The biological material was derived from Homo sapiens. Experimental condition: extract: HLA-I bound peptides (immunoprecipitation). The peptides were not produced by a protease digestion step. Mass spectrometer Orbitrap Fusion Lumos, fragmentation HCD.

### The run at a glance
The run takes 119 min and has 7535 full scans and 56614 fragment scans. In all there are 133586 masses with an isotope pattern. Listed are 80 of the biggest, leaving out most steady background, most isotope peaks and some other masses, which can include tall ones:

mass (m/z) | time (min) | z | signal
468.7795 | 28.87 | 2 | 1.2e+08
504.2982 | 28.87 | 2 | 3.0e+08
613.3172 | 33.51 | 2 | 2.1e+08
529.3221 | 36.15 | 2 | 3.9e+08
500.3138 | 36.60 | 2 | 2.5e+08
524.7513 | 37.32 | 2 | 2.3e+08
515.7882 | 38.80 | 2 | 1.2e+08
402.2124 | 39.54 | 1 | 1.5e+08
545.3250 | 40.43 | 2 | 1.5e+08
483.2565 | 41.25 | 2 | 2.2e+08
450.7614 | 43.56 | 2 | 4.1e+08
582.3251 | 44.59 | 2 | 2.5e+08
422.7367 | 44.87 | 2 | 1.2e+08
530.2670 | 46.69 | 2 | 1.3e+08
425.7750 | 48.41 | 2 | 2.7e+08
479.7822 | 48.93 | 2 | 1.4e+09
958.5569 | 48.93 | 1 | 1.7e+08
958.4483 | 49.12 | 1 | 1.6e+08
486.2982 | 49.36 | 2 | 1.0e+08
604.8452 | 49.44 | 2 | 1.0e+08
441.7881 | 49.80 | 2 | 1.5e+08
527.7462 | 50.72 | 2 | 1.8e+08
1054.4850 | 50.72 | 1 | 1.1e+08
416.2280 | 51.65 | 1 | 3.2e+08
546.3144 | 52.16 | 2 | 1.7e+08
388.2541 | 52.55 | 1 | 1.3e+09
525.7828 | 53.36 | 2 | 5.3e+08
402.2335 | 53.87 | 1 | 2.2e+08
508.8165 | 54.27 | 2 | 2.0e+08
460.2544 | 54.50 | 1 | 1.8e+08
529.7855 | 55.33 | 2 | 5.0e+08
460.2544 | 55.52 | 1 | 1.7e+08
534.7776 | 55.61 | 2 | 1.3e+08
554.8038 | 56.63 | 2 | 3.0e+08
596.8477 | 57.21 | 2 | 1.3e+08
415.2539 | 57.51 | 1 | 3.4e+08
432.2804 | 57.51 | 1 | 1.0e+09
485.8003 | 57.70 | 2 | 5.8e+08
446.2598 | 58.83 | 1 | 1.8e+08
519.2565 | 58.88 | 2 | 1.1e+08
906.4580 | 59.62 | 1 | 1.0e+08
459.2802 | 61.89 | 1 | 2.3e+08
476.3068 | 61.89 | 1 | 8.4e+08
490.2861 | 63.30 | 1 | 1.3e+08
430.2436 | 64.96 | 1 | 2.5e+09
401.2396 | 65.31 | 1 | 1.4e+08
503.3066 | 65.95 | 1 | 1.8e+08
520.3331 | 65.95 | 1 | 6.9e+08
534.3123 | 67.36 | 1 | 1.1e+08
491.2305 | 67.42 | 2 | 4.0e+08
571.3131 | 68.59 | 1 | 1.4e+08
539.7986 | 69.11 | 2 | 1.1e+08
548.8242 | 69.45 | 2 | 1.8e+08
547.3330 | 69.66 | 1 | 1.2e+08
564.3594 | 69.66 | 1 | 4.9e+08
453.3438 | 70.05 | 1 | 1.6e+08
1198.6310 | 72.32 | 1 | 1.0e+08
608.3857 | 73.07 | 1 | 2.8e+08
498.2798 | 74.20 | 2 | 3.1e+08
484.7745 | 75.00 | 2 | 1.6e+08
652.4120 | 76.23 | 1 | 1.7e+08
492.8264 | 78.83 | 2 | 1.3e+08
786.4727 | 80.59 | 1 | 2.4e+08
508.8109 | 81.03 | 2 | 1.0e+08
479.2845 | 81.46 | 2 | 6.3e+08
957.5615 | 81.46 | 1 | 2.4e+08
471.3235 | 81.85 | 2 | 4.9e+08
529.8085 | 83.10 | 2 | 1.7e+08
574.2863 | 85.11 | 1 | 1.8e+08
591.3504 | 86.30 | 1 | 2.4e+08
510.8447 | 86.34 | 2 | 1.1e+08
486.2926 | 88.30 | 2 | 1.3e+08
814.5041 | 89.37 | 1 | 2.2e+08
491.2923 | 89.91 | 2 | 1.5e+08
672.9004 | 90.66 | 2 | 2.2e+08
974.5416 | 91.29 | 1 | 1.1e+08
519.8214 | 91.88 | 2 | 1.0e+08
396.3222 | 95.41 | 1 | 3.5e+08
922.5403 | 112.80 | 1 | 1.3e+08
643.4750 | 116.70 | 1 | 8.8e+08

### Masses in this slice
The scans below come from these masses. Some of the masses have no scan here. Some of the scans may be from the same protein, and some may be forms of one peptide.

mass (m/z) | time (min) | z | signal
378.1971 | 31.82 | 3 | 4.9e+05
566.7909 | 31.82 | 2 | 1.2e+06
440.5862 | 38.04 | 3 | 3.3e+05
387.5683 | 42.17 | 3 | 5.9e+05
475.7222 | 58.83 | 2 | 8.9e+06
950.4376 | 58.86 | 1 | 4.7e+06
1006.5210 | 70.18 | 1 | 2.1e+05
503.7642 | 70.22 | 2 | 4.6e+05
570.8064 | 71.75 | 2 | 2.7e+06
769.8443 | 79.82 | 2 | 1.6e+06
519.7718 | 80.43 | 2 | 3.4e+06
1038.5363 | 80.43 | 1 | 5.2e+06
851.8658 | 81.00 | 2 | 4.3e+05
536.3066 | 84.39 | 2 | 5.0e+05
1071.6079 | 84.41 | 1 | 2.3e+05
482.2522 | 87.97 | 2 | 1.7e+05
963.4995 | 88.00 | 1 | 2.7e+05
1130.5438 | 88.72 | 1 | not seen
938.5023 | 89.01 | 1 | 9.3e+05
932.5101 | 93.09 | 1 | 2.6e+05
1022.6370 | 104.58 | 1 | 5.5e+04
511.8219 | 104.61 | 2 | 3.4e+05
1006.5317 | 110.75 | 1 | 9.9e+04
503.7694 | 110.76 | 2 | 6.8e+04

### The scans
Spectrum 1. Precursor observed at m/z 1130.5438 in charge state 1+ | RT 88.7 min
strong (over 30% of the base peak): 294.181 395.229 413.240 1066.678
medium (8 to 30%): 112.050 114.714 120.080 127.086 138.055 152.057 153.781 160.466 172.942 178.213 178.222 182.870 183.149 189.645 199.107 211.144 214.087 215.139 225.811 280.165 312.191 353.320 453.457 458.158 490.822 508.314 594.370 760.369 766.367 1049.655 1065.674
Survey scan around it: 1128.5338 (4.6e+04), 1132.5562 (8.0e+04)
Possible sequences:
1. TPITIFM(ox)EY - 99%
From: Integrin alpha-V (ITGAV, P06756)
Interpreted peaks:
120.08 → imm(F)
199.11 → b2
312.19 → b3
395.23 → b4-H2O
413.24 → b4
458.16 → y3
508.31 → b5-H2O

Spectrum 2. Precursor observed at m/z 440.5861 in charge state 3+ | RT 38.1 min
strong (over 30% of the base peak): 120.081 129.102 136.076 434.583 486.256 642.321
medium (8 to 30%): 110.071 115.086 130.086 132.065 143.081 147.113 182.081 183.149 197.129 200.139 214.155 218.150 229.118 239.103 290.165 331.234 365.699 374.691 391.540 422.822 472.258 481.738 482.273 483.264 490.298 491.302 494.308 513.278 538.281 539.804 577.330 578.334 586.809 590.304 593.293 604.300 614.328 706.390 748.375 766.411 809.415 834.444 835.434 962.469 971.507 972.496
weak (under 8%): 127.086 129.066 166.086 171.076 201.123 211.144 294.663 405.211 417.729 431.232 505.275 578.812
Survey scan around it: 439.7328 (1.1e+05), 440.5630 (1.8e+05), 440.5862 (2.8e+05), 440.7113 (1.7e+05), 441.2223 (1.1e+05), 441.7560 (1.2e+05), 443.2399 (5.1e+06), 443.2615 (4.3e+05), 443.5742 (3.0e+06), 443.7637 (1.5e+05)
Possible sequences:
1. QILRPDEHIAK - 99%
From: Transforming growth factor beta-3 proprotein (TGFB3, P10600)
Interpreted peaks:
110.07 → imm(H)
129.10 → y1-H2O
130.09 → y1-NH3
147.11 → y1
200.14 → y2-H2O
201.12 → y2-NH3
214.16 → a2
218.15 → y2
290.17 → y5-H2O(2+)
331.23 → y3
405.21 → y7(2+)
417.73 → b7-H2O(2+)
434.58 → precursor-H2O(3+)
482.27 → int. LRPD
483.26 → y8(2+)
486.26 → b8-H2O(2+)
494.31 → b4-NH3
539.80 → y9(2+)
578.81 → b10-NH3(2+)
706.39 → b6-NH3
809.42 → y7
834.44 → b7-H2O
835.43 → b7-NH3
971.51 → b8-H2O
972.50 → b8-NH3

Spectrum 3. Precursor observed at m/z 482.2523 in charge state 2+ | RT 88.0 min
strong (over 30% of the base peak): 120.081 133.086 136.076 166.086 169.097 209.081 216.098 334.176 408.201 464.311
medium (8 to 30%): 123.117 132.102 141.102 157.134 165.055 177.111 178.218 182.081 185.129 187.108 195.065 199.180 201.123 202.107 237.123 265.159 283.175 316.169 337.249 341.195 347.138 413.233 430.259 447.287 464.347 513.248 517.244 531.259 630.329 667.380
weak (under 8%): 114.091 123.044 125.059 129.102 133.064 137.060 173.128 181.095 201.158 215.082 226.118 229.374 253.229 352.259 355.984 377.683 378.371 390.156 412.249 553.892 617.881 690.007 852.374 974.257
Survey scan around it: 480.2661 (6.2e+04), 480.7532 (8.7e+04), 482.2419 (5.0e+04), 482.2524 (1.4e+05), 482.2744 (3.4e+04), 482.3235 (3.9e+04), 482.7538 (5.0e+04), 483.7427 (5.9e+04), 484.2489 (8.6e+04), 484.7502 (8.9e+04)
Possible sequences:
1. SQMIAVPAF - 99%
From: Protein EFR3 homolog A (EFR3A, Q14156)
Interpreted peaks:
120.08 → imm(F)
166.09 → y1
216.10 → b2
237.12 → y2
316.17 → int. MIA
334.18 → y3
347.14 → b3
513.25 → b5-H2O
531.26 → b5
630.33 → b6

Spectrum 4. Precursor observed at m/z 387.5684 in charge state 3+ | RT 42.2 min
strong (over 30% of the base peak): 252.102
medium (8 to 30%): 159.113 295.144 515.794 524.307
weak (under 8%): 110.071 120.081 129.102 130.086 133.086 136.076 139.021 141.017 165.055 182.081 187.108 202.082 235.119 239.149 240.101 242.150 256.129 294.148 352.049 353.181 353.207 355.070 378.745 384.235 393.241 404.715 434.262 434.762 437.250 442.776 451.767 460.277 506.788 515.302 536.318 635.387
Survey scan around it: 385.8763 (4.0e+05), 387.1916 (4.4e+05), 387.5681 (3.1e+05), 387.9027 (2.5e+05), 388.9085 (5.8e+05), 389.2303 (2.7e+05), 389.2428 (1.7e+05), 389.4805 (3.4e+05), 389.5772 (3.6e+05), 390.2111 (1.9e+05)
Possible sequences:
1. IQQRVVRVY - 99%
From: Transmembrane protein 161A (TMEM161A, Q9NX61)
Interpreted peaks:
136.08 → imm(Y)
182.08 → y1
242.15 → b2
353.18 → b3-NH3
384.24 → int. QRV
437.25 → y3
451.77 → y7-NH3(2+)
460.28 → y7(2+)
515.79 → y8-NH3(2+)
524.31 → y8(2+)
536.32 → y4
635.39 → y5

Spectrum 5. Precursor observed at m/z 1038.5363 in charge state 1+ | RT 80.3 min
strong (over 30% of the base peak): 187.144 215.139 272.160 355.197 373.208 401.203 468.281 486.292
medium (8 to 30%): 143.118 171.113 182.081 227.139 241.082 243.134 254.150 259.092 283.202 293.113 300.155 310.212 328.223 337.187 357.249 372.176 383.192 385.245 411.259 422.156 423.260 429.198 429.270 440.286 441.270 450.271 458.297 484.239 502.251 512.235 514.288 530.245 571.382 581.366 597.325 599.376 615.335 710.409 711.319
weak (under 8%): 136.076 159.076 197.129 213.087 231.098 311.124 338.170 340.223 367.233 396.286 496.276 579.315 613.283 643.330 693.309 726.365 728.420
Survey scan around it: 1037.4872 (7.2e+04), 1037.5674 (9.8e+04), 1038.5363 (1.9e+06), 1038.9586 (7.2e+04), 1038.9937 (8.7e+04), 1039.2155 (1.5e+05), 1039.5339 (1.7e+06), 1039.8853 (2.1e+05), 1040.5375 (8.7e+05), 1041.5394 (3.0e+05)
Possible sequences:
1. TLITGLEEY - 99%
From: Large proline-rich protein BAG6 (BAG6, P46379)
Interpreted peaks:
136.08 → imm(Y)
182.08 → y1
187.14 → a2
215.14 → b2
254.15 → int. ITG-H2O
272.16 → int. ITG
293.11 → y2-H2O
300.16 → int. GLE
311.12 → y2
328.22 → b3
372.18 → int. LEE
385.25 → int. LITG
401.20 → int. TGLE
411.26 → b4-H2O
422.16 → y3-H2O
429.20 → int. GLEE
429.27 → b4
458.30 → a5
468.28 → b5-H2O
486.29 → b5
571.38 → a6
581.37 → b6-H2O
599.38 → b6
693.31 → y6-H2O
710.41 → b7-H2O
711.32 → y6
728.42 → b7

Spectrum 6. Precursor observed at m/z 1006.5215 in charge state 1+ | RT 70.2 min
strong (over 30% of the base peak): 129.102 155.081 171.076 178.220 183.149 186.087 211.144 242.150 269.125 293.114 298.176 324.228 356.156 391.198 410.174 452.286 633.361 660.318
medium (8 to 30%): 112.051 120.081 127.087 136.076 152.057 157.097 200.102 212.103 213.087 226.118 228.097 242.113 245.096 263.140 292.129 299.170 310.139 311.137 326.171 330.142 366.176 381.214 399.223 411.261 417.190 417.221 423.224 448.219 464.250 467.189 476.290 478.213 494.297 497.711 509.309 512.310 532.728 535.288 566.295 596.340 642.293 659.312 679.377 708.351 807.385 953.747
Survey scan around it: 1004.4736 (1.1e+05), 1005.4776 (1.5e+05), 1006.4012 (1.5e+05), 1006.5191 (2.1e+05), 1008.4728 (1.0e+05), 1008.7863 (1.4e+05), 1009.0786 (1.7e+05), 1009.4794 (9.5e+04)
Possible sequences:
1. GQTSPLLQY - 90%
From: Clathrin heavy chain 1 (CLTC, Q00610)
Interpreted peaks:
136.08 → imm(Y)
186.09 → b2
292.13 → y2-H2O
310.14 → y2
356.16 → b4-H2O
423.22 → y3
566.30 → b6-H2O
633.36 → y5
679.38 → b7-H2O

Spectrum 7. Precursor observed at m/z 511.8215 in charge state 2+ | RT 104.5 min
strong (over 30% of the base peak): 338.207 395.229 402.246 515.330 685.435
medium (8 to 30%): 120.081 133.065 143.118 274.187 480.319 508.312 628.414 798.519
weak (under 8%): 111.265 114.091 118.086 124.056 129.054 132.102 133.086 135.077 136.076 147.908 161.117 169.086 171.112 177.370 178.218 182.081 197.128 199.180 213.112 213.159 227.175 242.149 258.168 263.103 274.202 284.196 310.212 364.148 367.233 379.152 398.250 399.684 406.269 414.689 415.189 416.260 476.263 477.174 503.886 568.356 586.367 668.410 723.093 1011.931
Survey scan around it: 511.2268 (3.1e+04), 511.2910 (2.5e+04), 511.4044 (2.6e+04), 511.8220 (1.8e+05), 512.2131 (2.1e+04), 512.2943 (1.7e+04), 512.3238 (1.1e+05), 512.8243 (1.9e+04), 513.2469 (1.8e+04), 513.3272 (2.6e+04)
Possible sequences:
1. (pyro)-QLLGLIQRV - 99%
From: GTPase IMAP family member 4 (GIMAP4, Q9NUV9)
Interpreted peaks:
118.09 → y1
143.12 → int. LG-CO
171.11 → int. LG
197.13 → a2
199.18 → int. LL-CO
227.18 → int. LL
242.15 → int. IQ
258.17 → y4(2+)
274.19 → y2
284.20 → int. LLG
310.21 → a3
338.21 → b3
367.23 → a4
395.23 → b4
398.25 → int. IQR
402.25 → y3
480.32 → a5
508.31 → b5
515.33 → y4
628.41 → y5
668.41 → y6-NH3
685.44 → y6
798.52 → y7

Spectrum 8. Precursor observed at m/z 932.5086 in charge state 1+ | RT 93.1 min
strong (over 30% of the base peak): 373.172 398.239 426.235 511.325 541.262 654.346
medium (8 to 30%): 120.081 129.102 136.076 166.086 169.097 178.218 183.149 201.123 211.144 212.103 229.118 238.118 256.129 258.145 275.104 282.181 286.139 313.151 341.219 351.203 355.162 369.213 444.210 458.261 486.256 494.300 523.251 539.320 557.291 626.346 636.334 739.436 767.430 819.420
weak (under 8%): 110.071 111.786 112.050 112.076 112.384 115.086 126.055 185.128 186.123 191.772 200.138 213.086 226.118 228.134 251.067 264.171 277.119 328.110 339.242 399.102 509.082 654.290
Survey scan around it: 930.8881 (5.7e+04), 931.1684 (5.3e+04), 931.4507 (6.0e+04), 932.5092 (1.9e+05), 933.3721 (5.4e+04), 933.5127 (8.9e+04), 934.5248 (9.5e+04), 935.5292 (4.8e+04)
Possible sequences:
1. LPASGLDIF - 99%
From: Signal peptidase complex catalytic subunit SEC11C (SEC11C, Q9BY50)
Interpreted peaks:
120.08 → imm(F)
166.09 → y1
183.15 → a2
211.14 → b2
238.12 → int. PAS-H2O
256.13 → int. PAS
258.15 → int. SGL
282.18 → b3
286.14 → int. GLD
313.15 → int. PASG
341.22 → a4
351.20 → b4-H2O
369.21 → b4
373.17 → int. SGLD
398.24 → a5
426.24 → b5
511.33 → a6
539.32 → b6
541.26 → int. PASGLD
626.35 → a7
636.33 → b7-H2O
654.35 → b7
739.44 → a8
767.43 → b8
819.42 → y8

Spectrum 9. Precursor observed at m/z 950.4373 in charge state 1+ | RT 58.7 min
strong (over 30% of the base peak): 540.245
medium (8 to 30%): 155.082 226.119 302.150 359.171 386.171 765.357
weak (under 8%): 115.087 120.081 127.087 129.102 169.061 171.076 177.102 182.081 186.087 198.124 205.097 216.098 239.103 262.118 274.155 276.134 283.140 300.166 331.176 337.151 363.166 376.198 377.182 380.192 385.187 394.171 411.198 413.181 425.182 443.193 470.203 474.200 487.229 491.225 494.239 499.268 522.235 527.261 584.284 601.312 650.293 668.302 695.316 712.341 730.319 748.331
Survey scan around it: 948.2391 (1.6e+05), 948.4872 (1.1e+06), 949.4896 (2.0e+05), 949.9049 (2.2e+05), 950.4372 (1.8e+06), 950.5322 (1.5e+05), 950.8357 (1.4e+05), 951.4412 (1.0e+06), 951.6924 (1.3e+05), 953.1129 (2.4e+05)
Possible sequences:
1. GQPQPGFGY - 99%
From: Clathrin heavy chain 1 (CLTC, Q00610)
Interpreted peaks:
120.08 → imm(F)
127.09 → int. PG-CO
155.08 → int. PG
177.10 → int. GF-CO
182.08 → y1
186.09 → b2
198.12 → int. QP-CO
205.10 → int. GF
226.12 → int. QP
239.10 → y2
262.12 → int. GFG
283.14 → b3
302.15 → int. PGF
359.17 → int. PGFG
380.19 → int. PQPG
386.17 → y3
394.17 → b4-NH3
411.20 → b4
425.18 → y4-H2O
443.19 → y4
491.23 → b5-NH3
527.26 → int. PQPGF
540.25 → y5
584.28 → int. PQPGFG
668.30 → y6
695.32 → b7-NH3
712.34 → b7
748.33 → y7-NH3
765.36 → y7

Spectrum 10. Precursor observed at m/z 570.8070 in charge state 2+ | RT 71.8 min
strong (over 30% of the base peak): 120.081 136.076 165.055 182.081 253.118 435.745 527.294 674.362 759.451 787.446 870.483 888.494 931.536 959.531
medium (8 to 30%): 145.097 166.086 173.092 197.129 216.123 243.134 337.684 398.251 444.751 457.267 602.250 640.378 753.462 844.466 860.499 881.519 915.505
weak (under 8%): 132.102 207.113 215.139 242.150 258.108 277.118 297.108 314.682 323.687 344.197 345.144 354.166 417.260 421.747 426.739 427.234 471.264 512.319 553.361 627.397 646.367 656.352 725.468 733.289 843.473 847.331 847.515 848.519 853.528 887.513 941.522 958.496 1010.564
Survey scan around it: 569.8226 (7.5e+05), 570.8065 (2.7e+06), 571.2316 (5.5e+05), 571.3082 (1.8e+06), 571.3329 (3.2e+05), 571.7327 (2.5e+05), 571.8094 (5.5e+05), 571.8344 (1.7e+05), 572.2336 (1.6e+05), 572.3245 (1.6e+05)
Possible sequences:
1. RLQEFLTAY - 99%
From: Microtubule-associated serine/threonine-protein kinase 3 (MAST3, O60307)
Interpreted peaks:
120.08 → imm(F)
136.08 → imm(Y)
145.10 → int. TA-CO
173.09 → int. TA
182.08 → y1
197.13 → int. LT-H2O
215.14 → int. LT
242.15 → int. LQ
253.12 → y2
258.11 → int. QE
277.12 → int. EF
337.68 → b5(2+)
354.17 → y3
398.25 → b3
435.75 → b7-H2O(2+)
444.75 → b7(2+)
471.26 → b8-H2O(2+)
527.29 → b4
646.37 → a5
656.35 → b5-H2O
674.36 → b5
759.45 → a6
787.45 → b6
860.50 → a7
870.48 → b7-H2O
888.49 → b7
931.54 → a8
941.52 → b8-H2O
959.53 → b8
Apparently also in the isolation window: RIFPLSEDY/2 at m/z 570.29, with y2 297.11, b3 417.26, b5 627.40, b7 843.47, b8 958.50

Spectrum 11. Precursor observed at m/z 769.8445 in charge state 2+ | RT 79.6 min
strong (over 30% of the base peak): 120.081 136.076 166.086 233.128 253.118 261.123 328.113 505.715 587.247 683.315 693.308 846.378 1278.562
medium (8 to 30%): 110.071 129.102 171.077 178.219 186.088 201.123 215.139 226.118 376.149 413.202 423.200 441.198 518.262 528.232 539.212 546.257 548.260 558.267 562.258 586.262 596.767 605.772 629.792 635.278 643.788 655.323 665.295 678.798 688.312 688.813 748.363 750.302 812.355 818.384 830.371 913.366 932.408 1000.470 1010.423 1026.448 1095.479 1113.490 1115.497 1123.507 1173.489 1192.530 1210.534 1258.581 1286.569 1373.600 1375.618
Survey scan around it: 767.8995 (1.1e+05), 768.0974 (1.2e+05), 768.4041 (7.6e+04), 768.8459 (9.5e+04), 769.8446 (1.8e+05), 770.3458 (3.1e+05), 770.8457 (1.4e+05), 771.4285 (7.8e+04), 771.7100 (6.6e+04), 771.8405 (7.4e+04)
Possible sequences:
1. YPYDGIHPDDLSF - 99%
From: Tyrosine-protein kinase Lyn (LYN, P07948)
Interpreted peaks:
110.07 → imm(H)
120.08 → imm(F)
136.08 → imm(Y)
166.09 → y1
201.12 → int. LS
233.13 → a2
253.12 → y2
261.12 → b2
328.11 → int. PDD
376.15 → int. PYD
423.20 → int. DGIH
441.20 → int. PDDL
528.23 → int. PDDLS
539.21 → b4
546.26 → int. PYDGI
587.25 → b10(2+)
643.79 → b11(2+)
683.32 → int. PYDGIH
688.31 → y12(2+)
688.81 → y12(2+)+i
693.31 → y6
812.36 → y7-H2O
818.38 → a7
830.37 → y7
846.38 → b7
1000.47 → y9
1115.50 → y10
1173.49 → b10
1258.58 → a11
1278.56 → y11
1286.57 → b11
1373.60 → b12
1375.62 → y12

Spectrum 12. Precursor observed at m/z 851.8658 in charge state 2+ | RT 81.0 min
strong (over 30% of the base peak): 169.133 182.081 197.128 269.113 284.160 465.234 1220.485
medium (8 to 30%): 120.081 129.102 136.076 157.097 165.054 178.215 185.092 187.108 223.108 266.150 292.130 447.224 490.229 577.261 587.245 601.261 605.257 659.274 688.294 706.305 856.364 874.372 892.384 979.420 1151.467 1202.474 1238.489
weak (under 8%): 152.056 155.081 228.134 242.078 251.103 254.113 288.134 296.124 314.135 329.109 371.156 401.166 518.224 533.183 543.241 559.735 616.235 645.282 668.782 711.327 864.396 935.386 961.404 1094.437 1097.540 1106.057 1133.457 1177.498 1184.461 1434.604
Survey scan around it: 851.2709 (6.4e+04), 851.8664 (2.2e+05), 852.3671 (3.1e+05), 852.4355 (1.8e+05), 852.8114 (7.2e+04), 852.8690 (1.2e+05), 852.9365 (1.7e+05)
Possible sequences:
1. SPSEGFTWSDGSPVSY - 99%
From: Macrophage mannose receptor 1 (MRC1, P22897)
Interpreted peaks:
120.08 → imm(F)
136.08 → imm(Y)
157.10 → a2
169.13 → int. PV-CO
182.08 → y1
185.09 → b2
187.11 → int. VS
197.13 → int. PV
251.10 → y2-H2O
254.11 → b3-H2O
266.15 → int. SPV-H2O
269.11 → y2
284.16 → int. SPV
288.13 → int. TW
296.12 → int. PSE-H2O
314.14 → int. PSE
371.16 → int. PSEG
401.17 → b4
447.22 → y4-H2O
465.23 → y4
518.22 → int. PSEGF
577.26 → a6
587.25 → b6-H2O
605.26 → b6
688.29 → b7-H2O
706.31 → b7
874.37 → b8-H2O
892.38 → b8
961.40 → b9-H2O
979.42 → b9
1094.44 → b10
1133.46 → b11-H2O
1151.47 → b11
1220.49 → b12-H2O
1238.49 → b12
1434.60 → b14

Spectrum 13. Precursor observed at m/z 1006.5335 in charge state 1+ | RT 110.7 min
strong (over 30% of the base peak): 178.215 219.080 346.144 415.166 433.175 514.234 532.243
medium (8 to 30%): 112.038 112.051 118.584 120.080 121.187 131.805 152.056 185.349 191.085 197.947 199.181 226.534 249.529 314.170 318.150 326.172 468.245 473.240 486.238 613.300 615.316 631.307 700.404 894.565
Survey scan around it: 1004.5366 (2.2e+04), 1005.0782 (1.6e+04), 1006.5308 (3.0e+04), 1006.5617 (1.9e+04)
Possible sequences:
1. SMVDVVMLL - 99%
From: Large proline-rich protein BAG6 (BAG6, P46379)
Interpreted peaks:
191.09 → a2
219.08 → b2
314.17 → int. VDV
318.15 → b3
346.14 → int. MVD
415.17 → b4-H2O
433.18 → b4
514.23 → b5-H2O
532.24 → b5
613.30 → b6-H2O
631.31 → b6

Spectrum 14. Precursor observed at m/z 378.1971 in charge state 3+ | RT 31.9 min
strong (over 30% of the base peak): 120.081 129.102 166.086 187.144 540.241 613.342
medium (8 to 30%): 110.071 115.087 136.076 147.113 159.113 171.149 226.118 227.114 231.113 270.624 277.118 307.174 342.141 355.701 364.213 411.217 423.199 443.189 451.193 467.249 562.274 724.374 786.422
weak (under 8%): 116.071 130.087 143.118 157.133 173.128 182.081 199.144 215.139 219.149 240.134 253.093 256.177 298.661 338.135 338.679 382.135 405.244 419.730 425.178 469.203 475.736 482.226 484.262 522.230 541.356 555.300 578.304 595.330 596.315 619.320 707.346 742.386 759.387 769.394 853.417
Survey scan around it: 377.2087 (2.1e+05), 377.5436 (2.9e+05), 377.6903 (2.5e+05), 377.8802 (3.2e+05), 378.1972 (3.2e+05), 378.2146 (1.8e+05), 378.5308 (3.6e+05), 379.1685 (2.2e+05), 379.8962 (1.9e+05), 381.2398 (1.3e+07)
Possible sequences:
1. RVKNDPQEF - 99%
From: Zinc finger protein 438 (ZNF438, Q7Z4V0)
Interpreted peaks:
120.08 → b2-NH3(2+)
166.09 → y1
256.18 → b2
277.12 → y2-H2O
298.66 → b5-NH3(2+)
307.17 → b5(2+)
355.70 → b6(2+)
411.22 → b7-NH3(2+)
419.73 → b7(2+)
475.74 → b8-NH3(2+)
595.33 → b5-H2O
596.32 → b5-NH3
613.34 → b5

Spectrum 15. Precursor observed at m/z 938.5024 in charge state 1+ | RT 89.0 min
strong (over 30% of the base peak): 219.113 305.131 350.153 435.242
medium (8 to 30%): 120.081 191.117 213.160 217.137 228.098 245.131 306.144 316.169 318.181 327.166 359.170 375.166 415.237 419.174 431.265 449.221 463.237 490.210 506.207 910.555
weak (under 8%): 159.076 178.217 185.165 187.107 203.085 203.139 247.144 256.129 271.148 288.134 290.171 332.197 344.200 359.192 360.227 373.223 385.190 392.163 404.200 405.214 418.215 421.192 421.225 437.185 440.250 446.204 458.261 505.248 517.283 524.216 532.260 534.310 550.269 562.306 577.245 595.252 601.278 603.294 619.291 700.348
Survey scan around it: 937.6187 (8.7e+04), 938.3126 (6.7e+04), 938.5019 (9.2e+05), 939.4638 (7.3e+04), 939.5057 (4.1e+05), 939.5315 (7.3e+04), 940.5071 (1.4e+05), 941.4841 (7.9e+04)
Possible sequences:
1. FAMIVSSAL - 99%
From: Signal peptidase complex catalytic subunit SEC11C (SEC11C, Q9BY50)
Interpreted peaks:
120.08 → imm(F)
191.12 → a2
203.14 → y2
219.11 → b2
290.17 → y3
316.17 → int. AMI
344.20 → int. MIV
350.15 → b3
359.19 → y4-H2O
415.24 → int. AMIV
435.24 → a4
458.26 → y5-H2O
463.24 → b4
534.31 → a5
562.31 → b5

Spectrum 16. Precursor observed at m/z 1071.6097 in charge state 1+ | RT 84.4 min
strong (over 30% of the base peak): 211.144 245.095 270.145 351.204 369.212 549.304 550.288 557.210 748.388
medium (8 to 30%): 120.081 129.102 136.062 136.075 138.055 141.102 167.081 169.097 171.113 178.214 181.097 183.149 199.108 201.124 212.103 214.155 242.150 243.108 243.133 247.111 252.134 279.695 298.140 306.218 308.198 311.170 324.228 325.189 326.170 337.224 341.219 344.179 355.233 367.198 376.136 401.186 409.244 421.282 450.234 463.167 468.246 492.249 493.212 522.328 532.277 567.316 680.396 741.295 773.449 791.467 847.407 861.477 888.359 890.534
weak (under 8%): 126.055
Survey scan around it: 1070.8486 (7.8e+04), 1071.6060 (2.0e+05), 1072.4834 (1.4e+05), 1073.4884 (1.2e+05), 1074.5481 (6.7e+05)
Possible sequences:
1. LPLPTPATVY - 99%
From: Inactive histone-lysine N-methyltransferase 2E (KMT2E, Q8IZD2)
Interpreted peaks:
136.08 → imm(Y)
183.15 → a2
211.14 → b2
252.13 → int. TPA-H2O
270.15 → int. TPA
308.20 → int. PLP
324.23 → b3
367.20 → int. PTPA
369.21 → int. PATV
409.24 → int. PLPT
421.28 → b4
468.25 → int. PTPAT
522.33 → b5
532.28 → y5-H2O
550.29 → y5
567.32 → int. PTPATV
748.39 → y7
773.45 → b8-H2O
791.47 → b8
861.48 → y8
890.53 → b9

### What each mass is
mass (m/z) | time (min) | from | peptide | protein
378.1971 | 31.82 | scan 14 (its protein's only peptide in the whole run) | RVKNDPQEF | ZNF438 (rests on one peptide)
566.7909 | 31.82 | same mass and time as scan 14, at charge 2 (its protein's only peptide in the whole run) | RVKNDPQEF | ZNF438 (rests on one peptide)
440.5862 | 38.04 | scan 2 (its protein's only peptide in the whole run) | QILRPDEHIAK | TGFB3 (rests on one peptide)
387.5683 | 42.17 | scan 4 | IQQRVVRVY | TMEM161A
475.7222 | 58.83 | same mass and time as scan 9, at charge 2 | GQPQPGFGY | CLTC
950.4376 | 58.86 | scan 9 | GQPQPGFGY | CLTC
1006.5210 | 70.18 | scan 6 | GQTSPLLQY | CLTC
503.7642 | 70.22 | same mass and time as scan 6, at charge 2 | GQTSPLLQY | CLTC
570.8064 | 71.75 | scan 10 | RLQEFLTAY | MAST3
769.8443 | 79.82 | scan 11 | YPYDGIHPDDLSF | LYN
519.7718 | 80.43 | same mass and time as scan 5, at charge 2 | TLITGLEEY | BAG6
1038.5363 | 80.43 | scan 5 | TLITGLEEY | BAG6
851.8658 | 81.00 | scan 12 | SPSEGFTWSDGSPVSY | MRC1
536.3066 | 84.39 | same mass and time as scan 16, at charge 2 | LPLPTPATVY | KMT2E
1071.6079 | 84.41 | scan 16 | LPLPTPATVY | KMT2E
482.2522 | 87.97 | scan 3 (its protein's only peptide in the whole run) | SQMIAVPAF | EFR3A (rests on one peptide)
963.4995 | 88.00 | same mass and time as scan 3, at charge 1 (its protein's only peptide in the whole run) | SQMIAVPAF | EFR3A (rests on one peptide)
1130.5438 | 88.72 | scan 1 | TPITIFM(ox)EY | ITGAV
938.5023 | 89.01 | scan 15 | FAMIVSSAL | SEC11C
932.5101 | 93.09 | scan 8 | LPASGLDIF | SEC11C
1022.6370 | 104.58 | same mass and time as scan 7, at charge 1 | (pyro)-QLLGLIQRV | GIMAP4
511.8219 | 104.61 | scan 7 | (pyro)-QLLGLIQRV | GIMAP4
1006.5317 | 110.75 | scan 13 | SMVDVVMLL | BAG6
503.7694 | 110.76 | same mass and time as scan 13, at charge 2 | SMVDVVMLL | BAG6

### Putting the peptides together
- Scans 5 and 13: 2 peptides of Large proline-rich protein BAG6 (BAG6, P46379). These scans cover residues 763-771 and 810-818 of its 1132 residues.
- Scans 6 and 9: 2 peptides of Clathrin heavy chain 1 (CLTC, Q00610). These scans cover residues 409-417 and 1665-1673 of its 1675 residues.
- Scans 8 and 15: 2 peptides of Signal peptidase complex catalytic subunit SEC11C (SEC11C, Q9BY50). These scans cover residues 11-19 and 37-45 of its 192 residues.